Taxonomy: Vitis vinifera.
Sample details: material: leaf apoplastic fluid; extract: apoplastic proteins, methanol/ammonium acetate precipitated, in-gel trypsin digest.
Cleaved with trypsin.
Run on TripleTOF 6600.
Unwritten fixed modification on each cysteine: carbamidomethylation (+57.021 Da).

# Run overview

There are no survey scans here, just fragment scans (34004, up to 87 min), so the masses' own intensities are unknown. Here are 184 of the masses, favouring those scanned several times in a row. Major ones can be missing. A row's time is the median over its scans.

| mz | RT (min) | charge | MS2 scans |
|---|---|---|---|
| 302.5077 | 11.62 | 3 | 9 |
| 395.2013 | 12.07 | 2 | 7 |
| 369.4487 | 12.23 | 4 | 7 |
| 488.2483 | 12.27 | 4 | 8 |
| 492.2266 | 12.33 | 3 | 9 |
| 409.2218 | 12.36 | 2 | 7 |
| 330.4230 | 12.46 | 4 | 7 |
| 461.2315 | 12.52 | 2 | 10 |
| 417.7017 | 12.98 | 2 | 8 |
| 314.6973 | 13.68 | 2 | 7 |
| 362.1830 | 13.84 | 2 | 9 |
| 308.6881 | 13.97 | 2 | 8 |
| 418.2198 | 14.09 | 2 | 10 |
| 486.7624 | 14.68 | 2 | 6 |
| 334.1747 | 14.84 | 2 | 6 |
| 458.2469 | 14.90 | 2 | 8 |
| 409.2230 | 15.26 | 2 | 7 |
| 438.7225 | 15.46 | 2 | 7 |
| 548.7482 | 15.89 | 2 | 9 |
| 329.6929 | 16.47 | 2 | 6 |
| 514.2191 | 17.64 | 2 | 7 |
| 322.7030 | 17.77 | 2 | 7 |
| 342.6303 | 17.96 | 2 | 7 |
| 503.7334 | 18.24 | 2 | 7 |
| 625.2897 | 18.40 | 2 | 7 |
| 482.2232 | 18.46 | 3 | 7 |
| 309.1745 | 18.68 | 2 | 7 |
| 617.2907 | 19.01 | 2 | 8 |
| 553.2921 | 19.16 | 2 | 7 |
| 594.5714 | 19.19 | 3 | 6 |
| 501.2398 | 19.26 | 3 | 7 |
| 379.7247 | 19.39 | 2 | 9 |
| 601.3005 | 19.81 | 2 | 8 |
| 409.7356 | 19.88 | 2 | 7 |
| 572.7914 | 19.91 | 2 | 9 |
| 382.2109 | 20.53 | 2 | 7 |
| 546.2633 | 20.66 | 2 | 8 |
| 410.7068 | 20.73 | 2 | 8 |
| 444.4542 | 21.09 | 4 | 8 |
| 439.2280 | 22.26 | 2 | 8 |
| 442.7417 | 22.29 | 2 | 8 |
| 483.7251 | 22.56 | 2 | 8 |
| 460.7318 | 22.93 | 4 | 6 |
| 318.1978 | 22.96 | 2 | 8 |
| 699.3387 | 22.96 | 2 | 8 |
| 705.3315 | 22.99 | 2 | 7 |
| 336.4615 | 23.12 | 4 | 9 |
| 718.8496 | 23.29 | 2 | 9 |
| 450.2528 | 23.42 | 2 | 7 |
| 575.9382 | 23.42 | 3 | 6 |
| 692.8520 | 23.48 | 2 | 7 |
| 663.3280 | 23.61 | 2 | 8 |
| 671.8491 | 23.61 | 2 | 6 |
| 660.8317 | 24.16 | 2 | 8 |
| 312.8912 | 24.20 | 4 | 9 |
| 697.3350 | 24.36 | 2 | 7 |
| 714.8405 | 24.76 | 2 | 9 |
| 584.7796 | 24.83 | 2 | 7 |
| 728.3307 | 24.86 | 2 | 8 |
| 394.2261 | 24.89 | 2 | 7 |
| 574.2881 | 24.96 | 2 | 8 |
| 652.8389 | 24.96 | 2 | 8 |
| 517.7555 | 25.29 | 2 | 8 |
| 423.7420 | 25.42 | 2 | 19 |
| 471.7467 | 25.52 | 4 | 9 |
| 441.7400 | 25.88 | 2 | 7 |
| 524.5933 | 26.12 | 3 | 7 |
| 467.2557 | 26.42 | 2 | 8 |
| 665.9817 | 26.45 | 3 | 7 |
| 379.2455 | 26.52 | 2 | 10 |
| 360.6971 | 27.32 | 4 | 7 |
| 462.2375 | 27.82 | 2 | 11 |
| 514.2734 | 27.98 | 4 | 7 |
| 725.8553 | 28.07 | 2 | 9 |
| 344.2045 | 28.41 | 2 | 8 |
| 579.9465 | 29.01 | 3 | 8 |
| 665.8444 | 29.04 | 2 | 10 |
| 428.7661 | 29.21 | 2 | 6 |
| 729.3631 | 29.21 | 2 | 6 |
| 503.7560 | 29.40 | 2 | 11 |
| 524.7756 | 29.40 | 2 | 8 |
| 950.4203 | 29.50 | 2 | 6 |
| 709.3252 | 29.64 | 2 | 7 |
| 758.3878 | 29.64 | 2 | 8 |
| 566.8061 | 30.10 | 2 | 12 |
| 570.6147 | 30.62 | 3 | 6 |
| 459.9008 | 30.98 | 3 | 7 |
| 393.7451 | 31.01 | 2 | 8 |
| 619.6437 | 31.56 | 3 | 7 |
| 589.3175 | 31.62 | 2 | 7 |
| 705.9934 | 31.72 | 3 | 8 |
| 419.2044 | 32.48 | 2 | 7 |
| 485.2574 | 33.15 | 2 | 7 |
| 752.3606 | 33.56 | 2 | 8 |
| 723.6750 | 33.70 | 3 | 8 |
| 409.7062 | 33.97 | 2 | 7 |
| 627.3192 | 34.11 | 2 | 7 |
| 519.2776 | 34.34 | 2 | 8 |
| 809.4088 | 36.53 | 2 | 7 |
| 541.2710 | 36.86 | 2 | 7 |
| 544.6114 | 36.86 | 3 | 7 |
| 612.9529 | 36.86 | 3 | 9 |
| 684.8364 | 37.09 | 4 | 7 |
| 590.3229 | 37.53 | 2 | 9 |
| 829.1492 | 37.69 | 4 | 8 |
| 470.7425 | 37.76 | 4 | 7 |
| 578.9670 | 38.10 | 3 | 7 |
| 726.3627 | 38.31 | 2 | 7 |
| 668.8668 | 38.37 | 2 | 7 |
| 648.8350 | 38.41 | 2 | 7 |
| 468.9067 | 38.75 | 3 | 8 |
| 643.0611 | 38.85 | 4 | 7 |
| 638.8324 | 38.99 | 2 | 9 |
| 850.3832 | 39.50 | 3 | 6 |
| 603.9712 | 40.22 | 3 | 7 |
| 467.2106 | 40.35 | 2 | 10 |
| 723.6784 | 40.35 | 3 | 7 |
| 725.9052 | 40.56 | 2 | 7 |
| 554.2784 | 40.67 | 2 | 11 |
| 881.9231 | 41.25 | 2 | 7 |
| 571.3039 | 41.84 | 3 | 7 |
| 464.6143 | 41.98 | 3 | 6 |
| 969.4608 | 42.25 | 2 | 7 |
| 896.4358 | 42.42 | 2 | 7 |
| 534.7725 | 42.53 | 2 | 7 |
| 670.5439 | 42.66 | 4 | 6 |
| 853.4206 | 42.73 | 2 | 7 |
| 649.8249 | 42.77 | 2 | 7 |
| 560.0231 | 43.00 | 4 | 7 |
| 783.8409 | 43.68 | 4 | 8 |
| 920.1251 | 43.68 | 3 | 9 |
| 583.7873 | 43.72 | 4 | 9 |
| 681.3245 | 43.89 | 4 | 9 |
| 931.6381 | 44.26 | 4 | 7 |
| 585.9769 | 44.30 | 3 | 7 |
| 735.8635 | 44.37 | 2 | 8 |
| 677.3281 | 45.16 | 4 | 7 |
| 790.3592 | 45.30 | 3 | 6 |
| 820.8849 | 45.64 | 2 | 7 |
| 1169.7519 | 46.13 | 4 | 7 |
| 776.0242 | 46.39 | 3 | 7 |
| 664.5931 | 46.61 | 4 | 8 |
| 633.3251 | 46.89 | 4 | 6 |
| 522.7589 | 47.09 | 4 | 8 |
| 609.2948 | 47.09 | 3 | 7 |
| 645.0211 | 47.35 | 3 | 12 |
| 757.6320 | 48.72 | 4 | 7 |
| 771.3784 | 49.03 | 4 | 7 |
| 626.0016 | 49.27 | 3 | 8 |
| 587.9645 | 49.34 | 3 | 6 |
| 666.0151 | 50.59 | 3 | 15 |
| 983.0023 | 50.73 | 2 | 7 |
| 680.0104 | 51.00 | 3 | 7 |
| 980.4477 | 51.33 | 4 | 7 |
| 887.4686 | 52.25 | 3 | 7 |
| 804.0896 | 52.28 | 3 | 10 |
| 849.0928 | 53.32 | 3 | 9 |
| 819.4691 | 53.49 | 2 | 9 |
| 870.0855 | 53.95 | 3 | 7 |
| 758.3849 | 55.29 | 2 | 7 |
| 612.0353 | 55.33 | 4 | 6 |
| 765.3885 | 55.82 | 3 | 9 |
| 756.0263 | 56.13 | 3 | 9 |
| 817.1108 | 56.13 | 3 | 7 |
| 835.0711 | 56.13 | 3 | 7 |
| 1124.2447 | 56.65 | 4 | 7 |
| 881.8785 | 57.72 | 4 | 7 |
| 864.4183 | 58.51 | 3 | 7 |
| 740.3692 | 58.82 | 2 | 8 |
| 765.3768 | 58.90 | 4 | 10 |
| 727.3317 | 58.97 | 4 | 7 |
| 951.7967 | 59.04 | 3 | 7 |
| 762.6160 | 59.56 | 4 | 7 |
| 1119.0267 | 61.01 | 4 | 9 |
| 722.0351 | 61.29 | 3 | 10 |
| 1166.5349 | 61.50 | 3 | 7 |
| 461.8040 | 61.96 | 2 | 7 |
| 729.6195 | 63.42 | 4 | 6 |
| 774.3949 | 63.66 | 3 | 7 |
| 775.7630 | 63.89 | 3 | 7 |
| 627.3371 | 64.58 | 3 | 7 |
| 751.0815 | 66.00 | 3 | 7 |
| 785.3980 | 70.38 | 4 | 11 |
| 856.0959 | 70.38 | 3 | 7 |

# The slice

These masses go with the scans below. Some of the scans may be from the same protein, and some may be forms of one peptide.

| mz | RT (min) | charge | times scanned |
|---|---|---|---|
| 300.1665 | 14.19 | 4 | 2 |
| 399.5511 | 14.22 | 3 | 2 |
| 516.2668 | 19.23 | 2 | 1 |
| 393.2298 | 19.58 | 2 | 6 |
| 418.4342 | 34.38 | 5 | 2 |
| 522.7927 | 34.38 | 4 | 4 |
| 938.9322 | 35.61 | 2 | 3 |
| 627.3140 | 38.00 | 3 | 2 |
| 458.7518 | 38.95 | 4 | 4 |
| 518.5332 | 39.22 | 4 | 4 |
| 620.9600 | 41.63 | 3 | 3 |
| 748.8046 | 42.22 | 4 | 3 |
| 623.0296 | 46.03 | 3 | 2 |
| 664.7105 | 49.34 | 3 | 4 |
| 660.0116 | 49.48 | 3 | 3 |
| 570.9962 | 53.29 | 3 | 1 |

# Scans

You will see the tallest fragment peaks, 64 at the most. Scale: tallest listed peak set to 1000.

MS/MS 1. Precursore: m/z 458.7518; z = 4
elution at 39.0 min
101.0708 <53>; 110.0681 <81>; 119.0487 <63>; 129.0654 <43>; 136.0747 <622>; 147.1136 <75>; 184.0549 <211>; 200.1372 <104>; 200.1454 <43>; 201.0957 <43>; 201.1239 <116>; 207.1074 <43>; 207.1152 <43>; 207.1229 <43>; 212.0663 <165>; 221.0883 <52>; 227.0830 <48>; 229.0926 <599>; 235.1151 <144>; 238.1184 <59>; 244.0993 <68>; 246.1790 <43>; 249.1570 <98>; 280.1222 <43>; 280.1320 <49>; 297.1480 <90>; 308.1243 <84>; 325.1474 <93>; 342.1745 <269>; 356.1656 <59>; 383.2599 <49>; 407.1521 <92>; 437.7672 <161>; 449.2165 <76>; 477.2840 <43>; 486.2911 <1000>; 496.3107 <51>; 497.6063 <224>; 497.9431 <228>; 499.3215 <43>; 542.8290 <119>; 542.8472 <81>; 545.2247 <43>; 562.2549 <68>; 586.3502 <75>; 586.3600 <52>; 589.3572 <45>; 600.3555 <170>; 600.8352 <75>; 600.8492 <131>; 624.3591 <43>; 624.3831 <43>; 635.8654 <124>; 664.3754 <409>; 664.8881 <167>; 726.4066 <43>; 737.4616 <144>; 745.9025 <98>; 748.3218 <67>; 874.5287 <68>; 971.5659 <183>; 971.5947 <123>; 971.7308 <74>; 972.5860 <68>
Explained peaks: 147.1136 is y1+; 246.1790 is y2+; 496.3107 is y4+; 624.3831 is y5+; 737.4616 is y6+; 874.5287 is y7+; 437.7672 is y7++; 971.5659 is y8+; 486.2911 is y8++; 542.8290 is y9++; 600.3555 is y10++; 635.8654 is y11++; 664.3754 is y12++; 745.9025 is y13++; 497.6063 is y13+++; 229.0926 is b2+; 342.1745 is b3+; 562.2549 is b5+; 748.3218 is b7+; 212.0663 is b2-NH3+; 325.1474 is b3-NH3+; 545.2247 is b5-NH3+; 201.0957 is a2+; 129.0654 is internal GA; 207.1229 is internal PH-CO; 221.0883 is internal YG; 235.1151 is internal PH; 407.1521 is internal YGAD; 726.4066 is internal PHLQLH; 101.0708 is imm Q; 136.0747 is imm Y; 497.9431 is y13+++ 13C; 600.8492 is y10++ 13C; 664.8881 is y12++ 13C
Sequence: NNIYGADIPHLQLHVK (prob. 99%)
From: Alpha-xylosidase 1 (VitviT2T_000272, A0ABY9BC27)

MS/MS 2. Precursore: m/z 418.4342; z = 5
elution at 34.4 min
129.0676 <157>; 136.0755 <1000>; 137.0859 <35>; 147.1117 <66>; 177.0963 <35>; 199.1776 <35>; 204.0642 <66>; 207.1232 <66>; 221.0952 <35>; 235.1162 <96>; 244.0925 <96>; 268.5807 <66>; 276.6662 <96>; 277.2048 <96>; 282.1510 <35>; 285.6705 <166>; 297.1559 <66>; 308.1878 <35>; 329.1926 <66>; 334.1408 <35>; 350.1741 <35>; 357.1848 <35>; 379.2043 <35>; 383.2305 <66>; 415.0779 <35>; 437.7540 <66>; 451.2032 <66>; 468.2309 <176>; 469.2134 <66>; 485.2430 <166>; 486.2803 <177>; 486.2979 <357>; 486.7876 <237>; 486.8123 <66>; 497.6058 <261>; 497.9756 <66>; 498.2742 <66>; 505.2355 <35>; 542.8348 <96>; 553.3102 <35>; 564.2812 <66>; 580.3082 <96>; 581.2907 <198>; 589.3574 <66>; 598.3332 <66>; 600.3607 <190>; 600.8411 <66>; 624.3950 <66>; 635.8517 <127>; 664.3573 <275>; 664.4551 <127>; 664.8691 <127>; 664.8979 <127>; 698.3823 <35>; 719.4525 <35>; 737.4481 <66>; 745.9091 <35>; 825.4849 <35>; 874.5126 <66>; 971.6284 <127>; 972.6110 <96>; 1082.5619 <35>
Compared with scan 1, the neutral mass is about 256.16 Da heavier. Shared peaks include scan 1's y6+, y7+, y8++, y9++, y10++, y11++, y13++ and y13+++. Shifted by that mass: scan 1's b2+ to 485.2430 (b4+ here), b3+ to 598.3332 (b5+ here).
Explained peaks: 147.1117 is y1+; 383.2305 is y3+; 624.3950 is y5+; 737.4481 is y6+; 874.5126 is y7+; 437.7540 is y7++; 486.2979 is y8++; 542.8348 is y9++; 600.3607 is y10++; 635.8517 is y11++; 664.3573 is y12++; 745.9091 is y13++; 497.6058 is y13+++; 485.2430 is b4+; 598.3332 is b5+; 177.0963 is b3-H2O++; 468.2309 is b4-NH3+; 580.3082 is b5-H2O+; 581.2907 is b5-NH3+; 129.0676 is internal GA; 207.1232 is internal PH-CO; 235.1162 is internal PH; 244.0925 is internal GAD; 357.1848 is internal KNN; 379.2043 is internal HLQ; 505.2355 is internal NNIY; 136.0755 is imm Y; 664.8691 is y12++ 13C
Sequence: QKNNIYGADIPHLQLHVK (prob. 99%)
From: Alpha-xylosidase 1 (VitviT2T_000272, A0ABY9BC27)

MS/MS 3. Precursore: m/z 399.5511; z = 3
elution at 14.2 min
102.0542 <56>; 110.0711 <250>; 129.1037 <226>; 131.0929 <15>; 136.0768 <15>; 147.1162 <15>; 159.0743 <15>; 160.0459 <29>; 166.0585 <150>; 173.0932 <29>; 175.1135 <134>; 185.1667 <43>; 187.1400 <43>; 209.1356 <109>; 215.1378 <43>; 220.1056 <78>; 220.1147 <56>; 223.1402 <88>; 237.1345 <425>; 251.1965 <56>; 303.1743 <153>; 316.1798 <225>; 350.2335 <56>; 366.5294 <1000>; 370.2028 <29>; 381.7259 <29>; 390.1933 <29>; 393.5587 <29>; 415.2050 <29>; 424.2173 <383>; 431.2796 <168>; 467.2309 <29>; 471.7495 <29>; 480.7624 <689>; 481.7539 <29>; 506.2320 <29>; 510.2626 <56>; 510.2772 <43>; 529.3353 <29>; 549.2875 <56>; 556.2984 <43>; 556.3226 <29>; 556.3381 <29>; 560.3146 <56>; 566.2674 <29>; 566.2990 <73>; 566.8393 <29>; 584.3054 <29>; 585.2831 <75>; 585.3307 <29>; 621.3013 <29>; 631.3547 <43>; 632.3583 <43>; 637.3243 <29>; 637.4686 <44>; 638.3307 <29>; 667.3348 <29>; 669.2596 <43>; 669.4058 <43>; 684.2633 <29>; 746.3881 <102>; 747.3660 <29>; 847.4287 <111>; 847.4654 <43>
Explained peaks: 175.1135 is y1+; 303.1743 is y2+; 431.2796 is y3+; 560.3146 is y4+; 631.3547 is y5+; 316.1798 is y5++; 746.3881 is y6+; 847.4287 is y7+; 424.2173 is y7++; 480.7624 is y8++; 549.2875 is y9++; 366.5294 is y9+++; 237.1345 is b2+; 566.2990 is b5+; 637.3243 is b6+; 415.2050 is y7-H2O++; 471.7495 is y8-H2O++; 209.1356 is a2+; 393.5587 is precursor-H2O+++; 187.1400 is internal IT-CO; 215.1378 is internal IT; 467.2309 is internal HITD; 102.0542 is imm E; 110.0711 is imm H
Sequence: VHITDAEKQR (prob. 99%)
From: Alpha-xylosidase 1 (VitviT2T_000272, A0ABY9BC27)

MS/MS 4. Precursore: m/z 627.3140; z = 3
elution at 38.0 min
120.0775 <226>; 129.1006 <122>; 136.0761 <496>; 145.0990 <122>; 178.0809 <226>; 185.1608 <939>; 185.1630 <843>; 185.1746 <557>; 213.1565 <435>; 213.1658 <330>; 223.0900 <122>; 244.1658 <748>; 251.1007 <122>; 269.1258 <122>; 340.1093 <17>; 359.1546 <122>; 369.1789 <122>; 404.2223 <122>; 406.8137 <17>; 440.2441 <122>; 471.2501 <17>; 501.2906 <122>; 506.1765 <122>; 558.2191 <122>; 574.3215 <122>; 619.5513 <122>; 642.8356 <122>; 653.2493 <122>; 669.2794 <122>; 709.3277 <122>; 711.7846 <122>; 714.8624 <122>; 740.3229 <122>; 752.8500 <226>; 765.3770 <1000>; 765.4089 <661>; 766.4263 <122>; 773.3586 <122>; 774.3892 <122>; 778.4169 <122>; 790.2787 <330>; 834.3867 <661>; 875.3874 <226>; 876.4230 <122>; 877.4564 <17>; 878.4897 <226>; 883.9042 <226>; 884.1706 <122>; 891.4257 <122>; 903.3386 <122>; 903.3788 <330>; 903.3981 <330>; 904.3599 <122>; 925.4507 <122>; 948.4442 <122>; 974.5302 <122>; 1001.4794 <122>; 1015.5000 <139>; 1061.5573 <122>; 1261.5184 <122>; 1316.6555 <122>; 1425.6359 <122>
Explained peaks: 244.1658 is y2+; 765.4089 is y7+; 878.4897 is y8+; 1015.5000 is y9+; 1316.6555 is y12+; 709.3277 is y13++; 752.8500 is y14++; 834.3867 is y15++; 883.9042 is y16++; 213.1565 is b2+; 129.1006 is y1-H2O+; 875.3874 is y16-NH3++; 185.1630 is a2+; 120.0775 is imm F; 136.0761 is imm Y
Sequence: IVYSTGDEHIPGGFYPK (prob. 99%)
From: Desiccation-related protein PCC13-62 (VIT_04s0008g02920, D7SU58)

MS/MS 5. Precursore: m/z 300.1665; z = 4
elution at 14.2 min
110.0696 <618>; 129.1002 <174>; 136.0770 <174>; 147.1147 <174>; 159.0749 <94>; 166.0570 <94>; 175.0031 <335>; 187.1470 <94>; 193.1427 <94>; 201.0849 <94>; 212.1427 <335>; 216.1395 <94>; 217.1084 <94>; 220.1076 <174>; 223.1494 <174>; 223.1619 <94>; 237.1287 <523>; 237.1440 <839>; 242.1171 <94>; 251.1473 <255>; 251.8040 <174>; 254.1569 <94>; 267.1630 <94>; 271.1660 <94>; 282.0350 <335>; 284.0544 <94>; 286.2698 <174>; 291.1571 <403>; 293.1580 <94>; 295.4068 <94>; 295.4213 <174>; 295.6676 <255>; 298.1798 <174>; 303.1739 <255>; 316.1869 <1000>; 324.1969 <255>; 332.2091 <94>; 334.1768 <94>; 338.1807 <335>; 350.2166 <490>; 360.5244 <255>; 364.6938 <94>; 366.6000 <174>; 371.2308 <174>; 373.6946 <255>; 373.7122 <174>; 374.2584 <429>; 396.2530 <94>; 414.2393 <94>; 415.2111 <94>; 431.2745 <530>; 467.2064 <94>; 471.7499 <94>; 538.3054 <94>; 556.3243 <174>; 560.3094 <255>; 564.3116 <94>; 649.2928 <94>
Explained peaks: 303.1739 is y2+; 431.2745 is y3+; 216.1395 is y3++; 560.3094 is y4+; 316.1869 is y5++; 373.6946 is y6++; 237.1287 is b2+; 350.2166 is b3+; 414.2393 is y3-NH3+; 364.6938 is y6-H2O++; 415.2111 is y7-H2O++; 471.7499 is y8-H2O++; 110.0696 is b2-H2O++; 332.2091 is b3-H2O+; 295.4068 is precursor-H2O++++; 295.6676 is precursor-NH3++++
Sequence: VHITDAEKQR selected as M+1 (prob. 99%)
From: Alpha-xylosidase 1 (VitviT2T_000272, A0ABY9BC27)

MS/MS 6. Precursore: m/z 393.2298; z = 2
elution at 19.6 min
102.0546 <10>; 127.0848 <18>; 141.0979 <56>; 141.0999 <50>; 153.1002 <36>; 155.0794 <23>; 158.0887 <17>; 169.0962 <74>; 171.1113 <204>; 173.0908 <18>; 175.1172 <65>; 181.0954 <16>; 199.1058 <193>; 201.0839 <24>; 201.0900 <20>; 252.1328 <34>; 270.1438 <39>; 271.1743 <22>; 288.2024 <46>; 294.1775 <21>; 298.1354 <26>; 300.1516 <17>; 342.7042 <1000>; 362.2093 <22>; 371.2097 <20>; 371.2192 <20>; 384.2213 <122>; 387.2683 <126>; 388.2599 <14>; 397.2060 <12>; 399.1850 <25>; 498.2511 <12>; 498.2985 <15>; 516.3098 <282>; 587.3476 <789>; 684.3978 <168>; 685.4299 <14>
Explained peaks: 175.1172 is y1+; 288.2024 is y2+; 387.2683 is y3+; 516.3098 is y4+; 587.3476 is y5+; 294.1775 is y5++; 684.3978 is y6+; 342.7042 is y6++; 199.1058 is b2+; 270.1438 is b3+; 399.1850 is b4+; 498.2511 is b5+; 158.0887 is y1-NH3+; 271.1743 is y2-NH3+; 498.2985 is y4-H2O+; 181.0954 is b2-H2O+; 252.1328 is b3-H2O+; 171.1113 is a2+; 384.2213 is precursor-H2O++; 141.0999 is internal PA-CO; 169.0962 is internal PA; 173.0908 is internal AE-CO; 201.0839 is internal AE; 298.1354 is internal PAE; 300.1516 is internal AEV; 397.2060 is internal PAEV; 102.0546 is imm E
Sequence: TPAEVLR (prob. 99%)
From: Desiccation-related protein PCC13-62 (VIT_04s0008g02920, D7SU58)

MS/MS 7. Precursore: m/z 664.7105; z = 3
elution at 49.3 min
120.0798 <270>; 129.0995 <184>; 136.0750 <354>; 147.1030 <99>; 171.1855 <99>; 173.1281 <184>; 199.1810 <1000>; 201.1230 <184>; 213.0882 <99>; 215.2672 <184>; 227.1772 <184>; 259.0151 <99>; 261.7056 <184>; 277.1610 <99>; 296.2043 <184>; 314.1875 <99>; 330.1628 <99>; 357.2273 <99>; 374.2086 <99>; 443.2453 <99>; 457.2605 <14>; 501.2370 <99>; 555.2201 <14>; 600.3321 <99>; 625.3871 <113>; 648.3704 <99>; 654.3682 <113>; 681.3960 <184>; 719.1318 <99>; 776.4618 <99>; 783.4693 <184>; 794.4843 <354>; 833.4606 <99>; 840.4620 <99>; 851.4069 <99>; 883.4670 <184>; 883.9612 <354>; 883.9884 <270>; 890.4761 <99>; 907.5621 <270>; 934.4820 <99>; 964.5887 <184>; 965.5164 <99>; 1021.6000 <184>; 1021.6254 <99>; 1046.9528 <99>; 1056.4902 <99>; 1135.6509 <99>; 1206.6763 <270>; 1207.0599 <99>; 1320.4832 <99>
Explained peaks: 681.3960 is y6+; 794.4843 is y7+; 907.5621 is y8+; 964.5887 is y9+; 1021.6254 is y10+; 1135.6509 is y11+; 1206.6763 is y12+; 654.3682 is y13++; 883.4670 is y17++; 227.1772 is b2+; 129.0995 is y1-H2O+; 199.1810 is a2+; 330.1628 is internal SIE; 443.2453 is internal ISIE; 883.9612 is y17++ 13C
Sequence: LISIEETANGGLLGHLQVK (prob. 99%)
From: Alpha-xylosidase 1 (VitviT2T_000272, A0ABY9BC27)

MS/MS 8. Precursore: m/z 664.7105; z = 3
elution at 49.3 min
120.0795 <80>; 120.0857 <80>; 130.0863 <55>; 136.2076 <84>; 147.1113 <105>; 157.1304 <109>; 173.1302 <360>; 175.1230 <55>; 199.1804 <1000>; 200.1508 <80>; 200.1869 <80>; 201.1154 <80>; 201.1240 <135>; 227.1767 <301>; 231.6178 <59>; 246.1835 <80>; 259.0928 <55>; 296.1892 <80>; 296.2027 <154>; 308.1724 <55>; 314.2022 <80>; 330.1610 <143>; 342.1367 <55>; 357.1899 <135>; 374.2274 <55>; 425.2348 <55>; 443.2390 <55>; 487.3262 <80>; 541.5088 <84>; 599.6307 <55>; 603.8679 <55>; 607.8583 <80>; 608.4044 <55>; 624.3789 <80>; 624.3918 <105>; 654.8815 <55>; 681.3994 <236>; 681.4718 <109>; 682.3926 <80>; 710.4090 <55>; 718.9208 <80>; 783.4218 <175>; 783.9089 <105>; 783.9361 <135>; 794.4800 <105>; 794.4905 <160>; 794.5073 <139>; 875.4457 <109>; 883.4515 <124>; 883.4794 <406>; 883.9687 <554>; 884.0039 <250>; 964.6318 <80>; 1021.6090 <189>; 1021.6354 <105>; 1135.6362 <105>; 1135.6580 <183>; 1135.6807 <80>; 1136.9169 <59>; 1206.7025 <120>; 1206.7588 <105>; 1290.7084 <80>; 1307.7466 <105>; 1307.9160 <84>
Same precursor as scan 7 and at about the same time. The peaks in common include scan 7's b2+, y6+, y7+, y10+, y11+, y12+ and y17++.
Explained peaks: 147.1113 is y1+; 246.1835 is y2+; 374.2274 is y3+; 487.3262 is y4+; 624.3789 is y5+; 681.3994 is y6+; 794.4905 is y7+; 964.6318 is y9+; 1021.6090 is y10+; 1135.6580 is y11+; 1206.7025 is y12+; 603.8679 is y12++; 1307.7466 is y13+; 718.9208 is y14++; 783.4218 is y15++; 883.4794 is y17++; 227.1767 is b2+; 314.2022 is b3+; 130.0863 is y1-NH3+; 1290.7084 is y13-NH3+; 710.4090 is y14-NH3++; 296.2027 is b3-H2O+; 199.1804 is a2+; 173.1302 is internal IS-CO; 201.1240 is internal IS; 259.0928 is internal EE; 308.1724 is internal LGH; 200.1869 is a2+ 13C; 682.3926 is y6+ 13C; 783.9361 is y15++ 13C; 883.9687 is y17++ 13C
Sequence: LISIEETANGGLLGHLQVK (prob. 99%)
From: Alpha-xylosidase 1 (VitviT2T_000272, A0ABY9BC27)

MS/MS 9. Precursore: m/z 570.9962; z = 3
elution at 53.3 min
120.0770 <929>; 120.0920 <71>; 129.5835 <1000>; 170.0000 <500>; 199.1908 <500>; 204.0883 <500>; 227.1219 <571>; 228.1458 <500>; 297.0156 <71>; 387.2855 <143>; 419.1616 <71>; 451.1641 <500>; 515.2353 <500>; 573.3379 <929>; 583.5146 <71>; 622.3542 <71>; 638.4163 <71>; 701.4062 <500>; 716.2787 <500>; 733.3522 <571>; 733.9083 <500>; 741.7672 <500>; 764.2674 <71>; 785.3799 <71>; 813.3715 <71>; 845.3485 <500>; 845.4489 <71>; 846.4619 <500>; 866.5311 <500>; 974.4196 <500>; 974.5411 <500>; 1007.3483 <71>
Explained peaks: 387.2855 is y3+; 573.3379 is y5+; 701.4062 is y6+; 845.4489 is y8+; 622.3542 is y12++; 638.4163 is b7+; 866.5311 is b9+; 733.9083 is y15-H2O++
Sequence: LLAGLLGVESGQDAVIR (prob. 90%)
From: Desiccation-related protein PCC13-62 (VIT_04s0008g02920, D7SU58)

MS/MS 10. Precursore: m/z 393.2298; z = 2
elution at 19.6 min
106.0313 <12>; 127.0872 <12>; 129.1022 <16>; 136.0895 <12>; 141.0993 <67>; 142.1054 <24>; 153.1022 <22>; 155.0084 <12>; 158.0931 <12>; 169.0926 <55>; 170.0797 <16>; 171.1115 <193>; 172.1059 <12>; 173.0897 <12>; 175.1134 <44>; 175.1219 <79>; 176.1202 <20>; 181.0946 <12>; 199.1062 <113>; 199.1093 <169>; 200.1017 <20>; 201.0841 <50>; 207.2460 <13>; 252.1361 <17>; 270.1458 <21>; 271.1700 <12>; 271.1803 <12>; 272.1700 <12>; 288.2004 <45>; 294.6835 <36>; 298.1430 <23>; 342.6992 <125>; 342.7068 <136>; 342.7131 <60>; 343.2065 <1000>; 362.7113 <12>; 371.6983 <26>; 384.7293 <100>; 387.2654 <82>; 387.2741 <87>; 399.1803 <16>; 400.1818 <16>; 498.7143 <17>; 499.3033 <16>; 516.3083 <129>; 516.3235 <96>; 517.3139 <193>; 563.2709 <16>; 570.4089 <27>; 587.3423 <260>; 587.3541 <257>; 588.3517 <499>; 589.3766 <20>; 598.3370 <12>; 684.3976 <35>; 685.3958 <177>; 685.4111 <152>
Same precursor as scan 6 and at about the same time. Recurring here: scan 6's b4+, y1+, y2+, y3+, y4+, y5+, y6+ and y6++.
Explained peaks: 175.1219 is y1+; 288.2004 is y2+; 387.2741 is y3+; 516.3083 is y4+; 587.3541 is y5+; 684.3976 is y6+; 342.7068 is y6++; 199.1062 is b2+; 270.1458 is b3+; 399.1803 is b4+; 158.0931 is y1-NH3+; 271.1803 is y2-NH3+; 499.3033 is y4-NH3+; 181.0946 is b2-H2O+; 252.1361 is b3-H2O+; 171.1115 is a2+; 384.7293 is precursor-NH3++; 298.1430 is internal PAE
Sequence: TPAEVLR (prob. 65%); else TPAELVR (prob. 30%)
From: Desiccation-related protein PCC13-62 (VIT_04s0008g02920, D7SU58), if the peptide is right

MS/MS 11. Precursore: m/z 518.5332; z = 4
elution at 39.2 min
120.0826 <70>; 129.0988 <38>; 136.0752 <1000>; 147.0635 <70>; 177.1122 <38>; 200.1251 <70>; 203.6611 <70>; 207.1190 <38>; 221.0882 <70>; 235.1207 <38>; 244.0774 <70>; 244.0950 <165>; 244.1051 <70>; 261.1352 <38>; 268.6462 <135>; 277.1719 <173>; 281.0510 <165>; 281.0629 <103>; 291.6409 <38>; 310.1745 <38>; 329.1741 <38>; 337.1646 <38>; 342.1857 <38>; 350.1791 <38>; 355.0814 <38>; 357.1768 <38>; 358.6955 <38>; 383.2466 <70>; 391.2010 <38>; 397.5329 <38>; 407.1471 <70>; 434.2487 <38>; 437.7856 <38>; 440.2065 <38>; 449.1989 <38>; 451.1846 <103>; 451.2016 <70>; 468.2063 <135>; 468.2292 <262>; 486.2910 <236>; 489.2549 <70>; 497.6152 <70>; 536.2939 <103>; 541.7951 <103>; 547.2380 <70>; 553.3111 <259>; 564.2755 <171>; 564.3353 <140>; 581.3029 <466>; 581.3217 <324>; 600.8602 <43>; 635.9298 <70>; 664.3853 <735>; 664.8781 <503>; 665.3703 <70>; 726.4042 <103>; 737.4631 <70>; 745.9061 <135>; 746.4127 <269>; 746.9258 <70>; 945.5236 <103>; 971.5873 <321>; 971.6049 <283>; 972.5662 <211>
Relative to scan 2, the neutral mass is about 17.03 Da lighter. The peaks in common include that scan's y6+, y8++, y13++ and y13+++. Shifted by that mass: that scan's b5+ to 581.3029.
Explained peaks: 383.2466 is y3+; 737.4631 is y6+; 437.7856 is y7++; 971.5873 is y8+; 486.2910 is y8++; 664.3853 is y12++; 745.9061 is y13++; 497.6152 is y13+++; 468.2292 is b4+; 581.3029 is b5+; 337.1646 is b3-NH3+; 451.2016 is b4-NH3+; 564.2755 is b5-NH3+; 553.3111 is a5+; 235.1207 is internal PH; 244.0950 is internal GAD; 342.1857 is internal NNI; 357.1768 is internal GADI; 391.2010 is internal NIY; 726.4042 is internal PHLQLH; 136.0752 is imm Y; 664.8781 is y12++ 13C; 665.3703 is y12++ 13C2
Sequence: (-17.03)-QKNNIYGADIPHLQLHVK (prob. 90%)
From: Alpha-xylosidase 1 (VitviT2T_000272, A0ABY9BC27)

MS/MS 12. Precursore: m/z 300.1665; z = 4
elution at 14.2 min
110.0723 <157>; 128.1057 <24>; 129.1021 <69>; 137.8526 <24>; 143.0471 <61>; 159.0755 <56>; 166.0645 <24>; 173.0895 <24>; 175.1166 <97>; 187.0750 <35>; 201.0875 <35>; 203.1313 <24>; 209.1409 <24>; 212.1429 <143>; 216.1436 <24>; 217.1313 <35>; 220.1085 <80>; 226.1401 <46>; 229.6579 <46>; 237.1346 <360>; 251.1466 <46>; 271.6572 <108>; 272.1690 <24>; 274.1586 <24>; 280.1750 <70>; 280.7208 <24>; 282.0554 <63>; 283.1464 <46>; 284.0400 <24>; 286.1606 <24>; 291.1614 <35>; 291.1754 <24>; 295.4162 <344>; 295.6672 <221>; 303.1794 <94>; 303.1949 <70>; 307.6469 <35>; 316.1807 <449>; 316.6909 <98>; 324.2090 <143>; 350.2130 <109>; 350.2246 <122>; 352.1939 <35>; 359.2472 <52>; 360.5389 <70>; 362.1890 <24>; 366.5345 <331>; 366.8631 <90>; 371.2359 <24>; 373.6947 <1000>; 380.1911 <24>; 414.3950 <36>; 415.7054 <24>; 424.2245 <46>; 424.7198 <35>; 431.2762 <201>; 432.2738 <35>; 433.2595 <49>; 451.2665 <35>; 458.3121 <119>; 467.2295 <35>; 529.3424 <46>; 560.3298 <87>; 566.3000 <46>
Explained peaks: 175.1166 is y1+; 303.1794 is y2+; 431.2762 is y3+; 216.1436 is y3++; 560.3298 is y4+; 316.1807 is y5++; 373.6947 is y6++; 424.2245 is y7++; 283.1464 is y7+++; 366.5345 is y9+++; 237.1346 is b2+; 350.2130 is b3+; 451.2665 is b4+; 226.1401 is b4++; 566.3000 is b5+; 286.1606 is y2-NH3+; 271.6572 is y4-H2O++; 415.7054 is y7-NH3++; 433.2595 is b4-H2O+; 217.1313 is b4-H2O++; 209.1409 is a2+; 295.4162 is precursor-H2O++++; 295.6672 is precursor-NH3++++; 159.0755 is internal DA-CO; 173.0895 is internal AE-CO; 187.0750 is internal DA; 201.0875 is internal AE; 352.1939 is internal HIT; 467.2295 is internal HITD; 110.0723 is imm H; 366.8631 is y9+++ 13C; 424.7198 is y7++ 13C; 432.2738 is y3+ 13C
Sequence: VHITDAEKQR selected as M+1 (prob. 99%)
From: Alpha-xylosidase 1 (VitviT2T_000272, A0ABY9BC27)

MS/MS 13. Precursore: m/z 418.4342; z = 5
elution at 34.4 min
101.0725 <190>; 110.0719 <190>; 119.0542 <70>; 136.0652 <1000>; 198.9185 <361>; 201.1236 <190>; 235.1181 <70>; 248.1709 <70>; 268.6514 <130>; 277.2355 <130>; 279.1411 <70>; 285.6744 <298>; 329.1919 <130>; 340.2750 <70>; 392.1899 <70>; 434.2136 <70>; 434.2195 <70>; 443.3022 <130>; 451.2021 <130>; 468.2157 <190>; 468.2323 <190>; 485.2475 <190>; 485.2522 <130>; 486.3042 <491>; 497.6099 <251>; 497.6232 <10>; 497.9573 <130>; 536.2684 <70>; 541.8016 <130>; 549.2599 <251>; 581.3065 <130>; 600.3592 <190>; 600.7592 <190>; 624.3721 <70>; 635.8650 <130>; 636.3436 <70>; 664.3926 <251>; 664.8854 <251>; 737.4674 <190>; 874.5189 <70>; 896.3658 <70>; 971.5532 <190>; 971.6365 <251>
Same precursor as scan 2 and at about the same time. Recurring here: that scan's b4+, y7+, y8++, y10++, y11++ and y13+++.
Explained peaks: 624.3721 is y5+; 737.4674 is y6+; 874.5189 is y7+; 971.5532 is y8+; 486.3042 is y8++; 600.3592 is y10++; 635.8650 is y11++; 664.3926 is y12++; 497.6099 is y13+++; 485.2475 is b4+; 468.2157 is b4-NH3+; 581.3065 is b5-NH3+; 101.0725 is a1+; 110.0719 is imm H; 664.8854 is y12++ 13C
Sequence: QKNNIYGADIPHLQLHVK (prob. 99%)
From: Alpha-xylosidase 1 (VitviT2T_000272, A0ABY9BC27)

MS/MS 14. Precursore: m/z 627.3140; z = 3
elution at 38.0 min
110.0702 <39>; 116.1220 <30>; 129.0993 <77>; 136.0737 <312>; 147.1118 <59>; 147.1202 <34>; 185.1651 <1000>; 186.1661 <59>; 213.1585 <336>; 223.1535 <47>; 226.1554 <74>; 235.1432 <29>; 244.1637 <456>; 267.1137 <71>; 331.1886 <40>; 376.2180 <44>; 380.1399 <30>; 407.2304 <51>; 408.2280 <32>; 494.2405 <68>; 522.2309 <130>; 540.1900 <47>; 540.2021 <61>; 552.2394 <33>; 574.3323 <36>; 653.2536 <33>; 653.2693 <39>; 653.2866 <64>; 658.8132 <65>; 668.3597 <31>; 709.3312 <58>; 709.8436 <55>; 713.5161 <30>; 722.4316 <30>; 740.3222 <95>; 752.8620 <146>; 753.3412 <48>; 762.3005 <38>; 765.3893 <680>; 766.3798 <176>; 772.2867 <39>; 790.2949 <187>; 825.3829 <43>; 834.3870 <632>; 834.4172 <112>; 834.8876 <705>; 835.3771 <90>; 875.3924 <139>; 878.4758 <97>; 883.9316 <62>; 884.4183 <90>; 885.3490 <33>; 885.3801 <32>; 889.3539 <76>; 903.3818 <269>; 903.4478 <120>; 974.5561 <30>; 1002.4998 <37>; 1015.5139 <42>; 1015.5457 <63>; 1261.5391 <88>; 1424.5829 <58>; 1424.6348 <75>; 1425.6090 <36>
The same precursor as scan 4 and at about the same time. The peaks in common include that scan's b2+, y2+, y8+, y13++, y14++ and y15++.
Explained peaks: 147.1118 is y1+; 244.1637 is y2+; 407.2304 is y3+; 668.3597 is y6+; 765.3893 is y7+; 878.4758 is y8+; 1015.5457 is y9+; 658.8132 is y12++; 709.3312 is y13++; 752.8620 is y14++; 834.3870 is y15++; 883.9316 is y16++; 213.1585 is b2+; 376.2180 is b3+; 129.0993 is y1-H2O+; 226.1554 is y2-H2O+; 825.3829 is y15-H2O++; 875.3924 is y16-NH3++; 185.1651 is a2+; 522.2309 is internal PGGFY; 110.0702 is imm H; 136.0737 is imm Y; 186.1661 is a2+ 13C; 709.8436 is y13++ 13C; 766.3798 is y7+ 13C; 834.8876 is y15++ 13C; 835.3771 is y15++ 13C2; 884.4183 is y16++ 13C
Sequence: IVYSTGDEHIPGGFYPK (prob. 99%)
From: Desiccation-related protein PCC13-62 (VIT_04s0008g02920, D7SU58)

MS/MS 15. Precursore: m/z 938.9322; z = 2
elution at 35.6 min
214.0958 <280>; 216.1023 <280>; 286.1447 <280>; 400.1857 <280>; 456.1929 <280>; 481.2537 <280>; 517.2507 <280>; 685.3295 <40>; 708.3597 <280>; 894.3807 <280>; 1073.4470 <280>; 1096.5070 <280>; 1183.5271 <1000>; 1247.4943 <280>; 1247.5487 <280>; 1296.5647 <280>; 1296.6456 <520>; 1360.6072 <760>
Explained peaks: 685.3295 is y5+; 1073.4470 is y9+; 1247.4943 is y11+; 1360.6072 is y12+; 517.2507 is b5+; 708.3597 is y6-CH4SO+; 1183.5271 is y11-CH4SO+; 286.1447 is b3-H2O+; 400.1857 is b4-H2O+
Sequence: TTTNVLSSDADSISYM(+15.99)R (prob. 90%)
From: Desiccation-related protein PCC13-62 (VIT_04s0008g02920, D7SU58)

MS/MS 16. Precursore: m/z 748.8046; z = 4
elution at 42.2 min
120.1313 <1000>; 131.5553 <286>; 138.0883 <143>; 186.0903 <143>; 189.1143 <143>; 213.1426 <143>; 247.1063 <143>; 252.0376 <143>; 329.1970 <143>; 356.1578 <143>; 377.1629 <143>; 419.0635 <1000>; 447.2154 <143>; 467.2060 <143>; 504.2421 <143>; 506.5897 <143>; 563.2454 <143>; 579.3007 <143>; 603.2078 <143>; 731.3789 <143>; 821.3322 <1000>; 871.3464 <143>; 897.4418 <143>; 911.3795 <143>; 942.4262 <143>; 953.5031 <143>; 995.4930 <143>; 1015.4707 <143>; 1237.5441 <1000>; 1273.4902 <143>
Explained peaks: -
Sequence: no confident match

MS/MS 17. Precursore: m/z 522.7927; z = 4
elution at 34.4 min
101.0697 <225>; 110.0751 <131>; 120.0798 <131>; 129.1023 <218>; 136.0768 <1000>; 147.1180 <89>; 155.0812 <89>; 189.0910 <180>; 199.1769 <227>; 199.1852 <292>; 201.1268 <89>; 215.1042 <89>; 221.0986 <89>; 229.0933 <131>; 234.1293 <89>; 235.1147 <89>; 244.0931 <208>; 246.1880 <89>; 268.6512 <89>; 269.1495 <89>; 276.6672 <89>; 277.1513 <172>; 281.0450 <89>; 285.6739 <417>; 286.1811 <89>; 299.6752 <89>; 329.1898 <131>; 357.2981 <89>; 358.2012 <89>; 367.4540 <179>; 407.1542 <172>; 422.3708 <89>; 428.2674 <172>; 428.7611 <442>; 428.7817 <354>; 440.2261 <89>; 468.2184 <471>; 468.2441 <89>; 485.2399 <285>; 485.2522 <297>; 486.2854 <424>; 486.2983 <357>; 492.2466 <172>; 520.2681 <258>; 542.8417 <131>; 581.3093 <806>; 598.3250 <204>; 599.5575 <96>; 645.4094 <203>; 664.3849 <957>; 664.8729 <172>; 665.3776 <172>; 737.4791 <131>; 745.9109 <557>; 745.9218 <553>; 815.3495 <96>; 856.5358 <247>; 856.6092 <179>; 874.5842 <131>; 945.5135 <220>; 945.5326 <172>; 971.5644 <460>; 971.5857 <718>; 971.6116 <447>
The same neutral mass as scan 2, at another charge and at about the same time. The peaks in common include scan 2's b4+, b5+, y8++, y9++ and y13++.
Explained peaks: 147.1180 is y1+; 246.1880 is y2+; 737.4791 is y6+; 971.5857 is y8+; 486.2983 is y8++; 542.8417 is y9++; 664.3849 is y12++; 745.9109 is y13++; 485.2522 is b4+; 598.3250 is b5+; 299.6752 is b5++; 129.1023 is y1-H2O+; 971.5644 is y17-H2O++; 120.0798 is b2-H2O++; 468.2184 is b4-NH3+; 234.1293 is b4-H2O++; 581.3093 is b5-NH3+; 101.0697 is a1+; 221.0986 is internal YG; 229.0933 is internal NN; 244.0931 is internal GAD; 407.1542 is internal YGAD; 110.0751 is imm H; 136.0768 is imm Y
Sequence: QKNNIYGADIPHLQLHVK (prob. 90%)
From: Alpha-xylosidase 1 (VitviT2T_000272, A0ABY9BC27)

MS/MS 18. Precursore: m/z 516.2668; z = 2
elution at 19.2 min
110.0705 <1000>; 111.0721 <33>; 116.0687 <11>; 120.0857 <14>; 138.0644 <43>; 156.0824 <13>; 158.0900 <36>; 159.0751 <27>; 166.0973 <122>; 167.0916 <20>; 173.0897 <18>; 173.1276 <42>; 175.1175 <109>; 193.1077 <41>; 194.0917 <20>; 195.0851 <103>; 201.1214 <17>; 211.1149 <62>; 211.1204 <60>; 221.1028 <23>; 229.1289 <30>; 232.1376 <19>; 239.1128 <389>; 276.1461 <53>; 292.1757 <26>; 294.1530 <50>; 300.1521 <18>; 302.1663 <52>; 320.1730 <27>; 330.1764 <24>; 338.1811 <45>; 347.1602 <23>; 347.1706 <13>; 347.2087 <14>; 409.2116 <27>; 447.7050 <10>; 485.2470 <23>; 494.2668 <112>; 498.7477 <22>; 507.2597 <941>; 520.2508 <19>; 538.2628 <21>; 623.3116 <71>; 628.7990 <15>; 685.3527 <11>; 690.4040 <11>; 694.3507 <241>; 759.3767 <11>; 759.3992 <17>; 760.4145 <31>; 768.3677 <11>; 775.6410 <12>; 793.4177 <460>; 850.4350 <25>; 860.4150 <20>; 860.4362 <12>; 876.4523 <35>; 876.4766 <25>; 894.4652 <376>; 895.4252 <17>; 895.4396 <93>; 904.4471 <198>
Explained peaks: 175.1175 is y1+; 347.2087 is y3+; 494.2668 is y4+; 623.3116 is y5+; 694.3507 is y6+; 793.4177 is y7+; 894.4652 is y8+; 239.1128 is b2+; 338.1811 is b3+; 409.2116 is b4+; 538.2628 is b5+; 158.0900 is y1-NH3+; 229.1289 is y2-NH3+; 330.1764 is y3-NH3+; 876.4523 is y8-H2O+; 221.1028 is b2-H2O+; 320.1730 is b3-H2O+; 520.2508 is b5-H2O+; 768.3677 is b7-H2O+; 211.1204 is a2+; 507.2597 is precursor-H2O++; 173.0897 is internal TA; 173.1276 is internal TV-CO; 201.1214 is internal TV; 300.1521 is internal VAE; 110.0705 is imm H; 111.0721 is imm H 13C
Sequence: HTVAEFTAR (prob. 99%)
From: Desiccation-related protein PCC13-62 (VIT_04s0008g02920, D7SU58)

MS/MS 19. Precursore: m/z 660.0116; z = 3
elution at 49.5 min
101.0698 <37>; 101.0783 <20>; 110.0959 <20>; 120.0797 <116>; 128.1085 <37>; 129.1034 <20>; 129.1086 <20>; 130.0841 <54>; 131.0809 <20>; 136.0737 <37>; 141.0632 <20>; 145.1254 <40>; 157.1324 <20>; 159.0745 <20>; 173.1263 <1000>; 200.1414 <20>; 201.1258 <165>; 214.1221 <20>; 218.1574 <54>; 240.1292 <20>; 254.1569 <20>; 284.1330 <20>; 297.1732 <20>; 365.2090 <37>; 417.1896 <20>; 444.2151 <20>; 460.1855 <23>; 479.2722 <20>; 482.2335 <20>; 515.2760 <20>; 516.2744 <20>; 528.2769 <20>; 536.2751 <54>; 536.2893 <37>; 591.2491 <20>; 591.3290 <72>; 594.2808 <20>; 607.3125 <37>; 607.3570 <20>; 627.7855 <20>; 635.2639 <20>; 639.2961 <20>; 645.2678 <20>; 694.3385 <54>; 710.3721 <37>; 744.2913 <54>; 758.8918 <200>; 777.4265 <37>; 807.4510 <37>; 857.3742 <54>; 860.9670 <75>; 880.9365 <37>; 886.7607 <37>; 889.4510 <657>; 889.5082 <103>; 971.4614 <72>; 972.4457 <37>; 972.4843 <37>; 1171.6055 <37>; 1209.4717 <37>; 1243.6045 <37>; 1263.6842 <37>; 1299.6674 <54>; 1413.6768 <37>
Explained peaks: 218.1574 is y2+; 365.2090 is y3+; 479.2722 is y4+; 240.1292 is y4++; 536.2893 is y5+; 607.3125 is y6+; 694.3385 is y7+; 807.4510 is y8+; 1263.6842 is y12+; 710.3721 is y13++; 758.8918 is y14++; 860.9670 is y16++; 889.4510 is y17++; 201.1258 is b2+; 1171.6055 is b11+; 880.9365 is b17++; 129.1034 is y1-H2O+; 130.0841 is y1-NH3+; 200.1414 is y2-H2O+; 444.2151 is b5-H2O+; 173.1263 is a2+; 131.0809 is internal SA-CO; 141.0632 is internal SA-H2O; 159.0745 is internal SA; 214.1221 is internal VGG; 120.0797 is imm F
Sequence: TVGGFPRPLMDLSAGNFAK (prob. 99%)
From: Desiccation-related protein PCC13-62 (VIT_04s0008g02920, D7SU58)

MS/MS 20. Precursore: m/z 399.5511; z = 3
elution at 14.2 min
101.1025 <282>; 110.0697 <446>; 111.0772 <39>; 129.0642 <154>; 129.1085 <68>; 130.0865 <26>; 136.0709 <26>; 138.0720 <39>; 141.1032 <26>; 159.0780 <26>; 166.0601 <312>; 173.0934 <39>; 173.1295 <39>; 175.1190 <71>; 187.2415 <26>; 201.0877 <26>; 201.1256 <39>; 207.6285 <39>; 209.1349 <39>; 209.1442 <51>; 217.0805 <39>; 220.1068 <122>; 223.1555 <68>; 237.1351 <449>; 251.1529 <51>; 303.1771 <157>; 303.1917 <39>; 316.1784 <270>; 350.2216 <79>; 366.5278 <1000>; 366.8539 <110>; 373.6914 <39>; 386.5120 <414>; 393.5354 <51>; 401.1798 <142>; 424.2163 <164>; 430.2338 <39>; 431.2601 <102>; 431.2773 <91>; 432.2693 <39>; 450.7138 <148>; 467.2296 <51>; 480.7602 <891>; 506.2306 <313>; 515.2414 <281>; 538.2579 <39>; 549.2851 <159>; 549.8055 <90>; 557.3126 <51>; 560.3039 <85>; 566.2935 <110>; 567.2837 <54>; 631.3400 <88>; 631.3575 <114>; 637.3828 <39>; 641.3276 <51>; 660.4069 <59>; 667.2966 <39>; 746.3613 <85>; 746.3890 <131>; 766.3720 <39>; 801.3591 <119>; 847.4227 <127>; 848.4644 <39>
The same precursor as scan 3 and at about the same time. Recurring here: that scan's y5+, y5++, y6+, y7+, y7++, y8++, y9++ and y9+++.
Explained peaks: 175.1190 is y1+; 303.1771 is y2+; 431.2773 is y3+; 560.3039 is y4+; 631.3575 is y5+; 316.1784 is y5++; 746.3890 is y6+; 373.6914 is y6++; 847.4227 is y7+; 424.2163 is y7++; 480.7602 is y8++; 549.2851 is y9++; 366.5278 is y9+++; 237.1351 is b2+; 350.2216 is b3+; 566.2935 is b5+; 766.3720 is b7+; 207.6285 is y3-NH3++; 110.0697 is b2-H2O++; 209.1442 is a2+; 173.0934 is internal AE-CO; 201.0877 is internal AE; 217.0805 is internal TD; 223.1555 is internal HI-CO; 251.1529 is internal HI; 467.2296 is internal HITD
Sequence: VHITDAEKQR (prob. 99%)
From: Alpha-xylosidase 1 (VitviT2T_000272, A0ABY9BC27)

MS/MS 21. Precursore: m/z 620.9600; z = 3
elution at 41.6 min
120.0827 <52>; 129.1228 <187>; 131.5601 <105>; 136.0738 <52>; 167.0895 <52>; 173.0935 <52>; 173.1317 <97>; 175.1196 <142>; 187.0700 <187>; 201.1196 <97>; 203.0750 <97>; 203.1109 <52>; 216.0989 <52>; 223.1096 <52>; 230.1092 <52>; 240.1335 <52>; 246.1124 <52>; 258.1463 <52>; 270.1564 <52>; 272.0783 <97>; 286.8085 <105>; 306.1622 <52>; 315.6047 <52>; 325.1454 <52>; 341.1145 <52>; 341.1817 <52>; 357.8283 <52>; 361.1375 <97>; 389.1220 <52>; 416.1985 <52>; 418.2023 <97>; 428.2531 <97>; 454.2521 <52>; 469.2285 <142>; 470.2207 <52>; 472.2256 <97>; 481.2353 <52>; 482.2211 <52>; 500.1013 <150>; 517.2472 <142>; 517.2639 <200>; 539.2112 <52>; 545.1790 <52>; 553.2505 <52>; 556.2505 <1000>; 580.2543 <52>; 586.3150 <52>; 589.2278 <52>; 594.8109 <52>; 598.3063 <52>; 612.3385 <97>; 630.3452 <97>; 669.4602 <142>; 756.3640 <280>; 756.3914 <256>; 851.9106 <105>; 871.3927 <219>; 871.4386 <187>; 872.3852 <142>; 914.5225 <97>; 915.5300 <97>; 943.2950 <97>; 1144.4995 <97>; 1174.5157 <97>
Explained peaks: 175.1196 is y1+; 306.1622 is y2+; 469.2285 is y3+; 556.2505 is y4+; 756.3640 is y6+; 871.3927 is y7+; 1144.4995 is y10+; 418.2023 is b4+; 517.2639 is b5+; 630.3452 is b6+; 539.2112 is y4-NH3+; 612.3385 is b6-H2O+; 1174.5157 is b12-H2O+; 361.1375 is internal SSDA; 428.2531 is internal TNVL; 136.0738 is imm Y; 872.3852 is y7+ 13C
Sequence: TTTNVLSSDADSISYMR (prob. 99%)
From: Desiccation-related protein PCC13-62 (VIT_04s0008g02920, D7SU58)

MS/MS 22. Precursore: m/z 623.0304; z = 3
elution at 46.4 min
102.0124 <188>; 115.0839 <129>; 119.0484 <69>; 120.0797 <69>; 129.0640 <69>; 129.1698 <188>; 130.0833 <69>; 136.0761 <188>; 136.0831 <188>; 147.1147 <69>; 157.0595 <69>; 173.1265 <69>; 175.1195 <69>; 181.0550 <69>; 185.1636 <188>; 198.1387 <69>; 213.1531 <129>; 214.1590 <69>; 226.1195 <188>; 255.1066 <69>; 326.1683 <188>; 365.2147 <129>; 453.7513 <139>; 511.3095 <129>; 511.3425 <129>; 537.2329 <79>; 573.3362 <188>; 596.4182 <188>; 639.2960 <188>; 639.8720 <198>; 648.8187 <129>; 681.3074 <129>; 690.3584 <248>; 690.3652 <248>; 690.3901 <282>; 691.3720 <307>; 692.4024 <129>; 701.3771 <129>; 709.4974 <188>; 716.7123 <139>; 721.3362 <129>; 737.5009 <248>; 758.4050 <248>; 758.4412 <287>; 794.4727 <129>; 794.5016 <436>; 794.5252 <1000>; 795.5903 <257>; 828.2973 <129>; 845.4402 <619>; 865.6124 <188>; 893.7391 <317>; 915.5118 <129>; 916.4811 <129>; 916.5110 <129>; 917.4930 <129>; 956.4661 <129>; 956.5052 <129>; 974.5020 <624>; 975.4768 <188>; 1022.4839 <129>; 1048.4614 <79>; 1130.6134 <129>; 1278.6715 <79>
Compared with scan 9, the neutral mass is about 156.10 Da heavier. The peaks in common include scan 9's y5+ and y8+. Moved by the same mass: that scan's b7+ to 794.5252 (b8+ here).
Explained peaks: 175.1195 is y1+; 573.3362 is y5+; 701.3771 is y6+; 758.4050 is y7+; 845.4402 is y8+; 974.5020 is y9+; 1130.6134 is y11+; 511.3425 is b5+; 737.5009 is b7+; 794.5252 is b8+; 956.4661 is y9-H2O+
Sequence: RLLAGLLGVESGQDAVIR (prob. 99%)
From: Desiccation-related protein PCC13-62 (VIT_04s0008g02920, D7SU58)

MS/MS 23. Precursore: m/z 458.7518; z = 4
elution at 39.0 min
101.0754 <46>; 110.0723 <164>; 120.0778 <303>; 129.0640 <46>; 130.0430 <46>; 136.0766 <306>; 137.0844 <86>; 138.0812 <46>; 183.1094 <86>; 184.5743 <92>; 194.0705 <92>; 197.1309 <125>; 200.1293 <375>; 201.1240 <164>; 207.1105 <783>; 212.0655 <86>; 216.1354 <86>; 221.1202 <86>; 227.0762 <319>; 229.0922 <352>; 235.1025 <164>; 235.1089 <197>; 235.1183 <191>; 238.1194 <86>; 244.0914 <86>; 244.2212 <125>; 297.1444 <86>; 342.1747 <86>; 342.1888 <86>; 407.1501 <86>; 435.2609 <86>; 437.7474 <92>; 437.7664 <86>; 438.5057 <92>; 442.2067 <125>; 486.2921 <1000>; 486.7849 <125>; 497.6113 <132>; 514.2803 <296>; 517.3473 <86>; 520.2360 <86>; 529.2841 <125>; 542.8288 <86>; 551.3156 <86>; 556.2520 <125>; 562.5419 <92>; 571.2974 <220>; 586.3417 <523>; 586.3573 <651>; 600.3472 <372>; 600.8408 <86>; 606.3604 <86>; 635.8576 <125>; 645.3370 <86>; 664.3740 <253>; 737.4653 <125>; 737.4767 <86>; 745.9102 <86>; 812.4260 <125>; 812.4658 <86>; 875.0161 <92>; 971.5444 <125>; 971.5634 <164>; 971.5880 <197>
Same precursor as scan 1 and at about the same time. The peaks in common include scan 1's y8+, y8++, y9++, y10++, y11++, y12++, y13++ and y13+++.
Explained peaks: 737.4653 is y6+; 437.7664 is y7++; 971.5880 is y8+; 486.2921 is y8++; 542.8288 is y9++; 600.3472 is y10++; 635.8576 is y11++; 664.3740 is y12++; 745.9102 is y13++; 497.6113 is y13+++; 229.0922 is b2+; 342.1747 is b3+; 212.0655 is b2-NH3+; 244.0914 is internal GAD; 407.1501 is internal YGAD; 110.0723 is imm H; 136.0766 is imm Y; 600.8408 is y10++ 13C
Sequence: NNIYGADIPHLQLHVK (prob. 99%)
From: Alpha-xylosidase 1 (VitviT2T_000272, A0ABY9BC27)

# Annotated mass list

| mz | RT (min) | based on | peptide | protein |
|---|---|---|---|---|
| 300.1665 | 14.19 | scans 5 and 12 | VHITDAEKQR selected as M+1 | Alpha-xylosidase 1 (A0ABY9BC27) |
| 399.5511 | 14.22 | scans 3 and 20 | VHITDAEKQR | Alpha-xylosidase 1 (A0ABY9BC27) |
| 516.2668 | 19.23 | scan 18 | HTVAEFTAR | Desiccation-related protein PCC13-62 (D7SU58) |
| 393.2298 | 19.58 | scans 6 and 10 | TPAEVLR | Desiccation-related protein PCC13-62 (D7SU58) |
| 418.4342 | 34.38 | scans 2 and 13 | QKNNIYGADIPHLQLHVK | Alpha-xylosidase 1 (A0ABY9BC27) |
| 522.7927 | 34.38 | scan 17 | QKNNIYGADIPHLQLHVK | Alpha-xylosidase 1 (A0ABY9BC27) |
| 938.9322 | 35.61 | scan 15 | TTTNVLSSDADSISYM(+15.99)R | Desiccation-related protein PCC13-62 (D7SU58) |
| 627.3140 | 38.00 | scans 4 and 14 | IVYSTGDEHIPGGFYPK | Desiccation-related protein PCC13-62 (D7SU58) |
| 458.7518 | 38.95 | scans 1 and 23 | NNIYGADIPHLQLHVK | Alpha-xylosidase 1 (A0ABY9BC27) |
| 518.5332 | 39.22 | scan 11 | (-17.03)-QKNNIYGADIPHLQLHVK | Alpha-xylosidase 1 (A0ABY9BC27) |
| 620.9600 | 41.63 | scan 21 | TTTNVLSSDADSISYMR | Desiccation-related protein PCC13-62 (D7SU58) |
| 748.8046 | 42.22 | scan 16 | unlabelled | - |
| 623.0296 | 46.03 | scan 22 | RLLAGLLGVESGQDAVIR | Desiccation-related protein PCC13-62 (D7SU58) |
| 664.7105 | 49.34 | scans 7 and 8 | LISIEETANGGLLGHLQVK | Alpha-xylosidase 1 (A0ABY9BC27) |
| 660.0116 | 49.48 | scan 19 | TVGGFPRPLMDLSAGNFAK | Desiccation-related protein PCC13-62 (D7SU58) |
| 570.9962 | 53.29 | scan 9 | LLAGLLGVESGQDAVIR | Desiccation-related protein PCC13-62 (D7SU58) |

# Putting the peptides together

- Scans 1, 2, 3, 5, 7, 8, 11, 12, 13, 17, 20 and 23: 4 peptides of Alpha-xylosidase 1 (VitviT2T_000272, A0ABY9BC27). These scans cover residues 35-71 and 80-89 of its 924 residues.
- Scans 4, 6, 9, 14, 15, 18, 19, 21 and 22: 7 peptides of Desiccation-related protein PCC13-62 (VIT_04s0008g02920, D7SU58). These scans cover residues 97-115, 167-184, 200-208 and 238-278 of its 292 residues. Scan 10 may belong here too.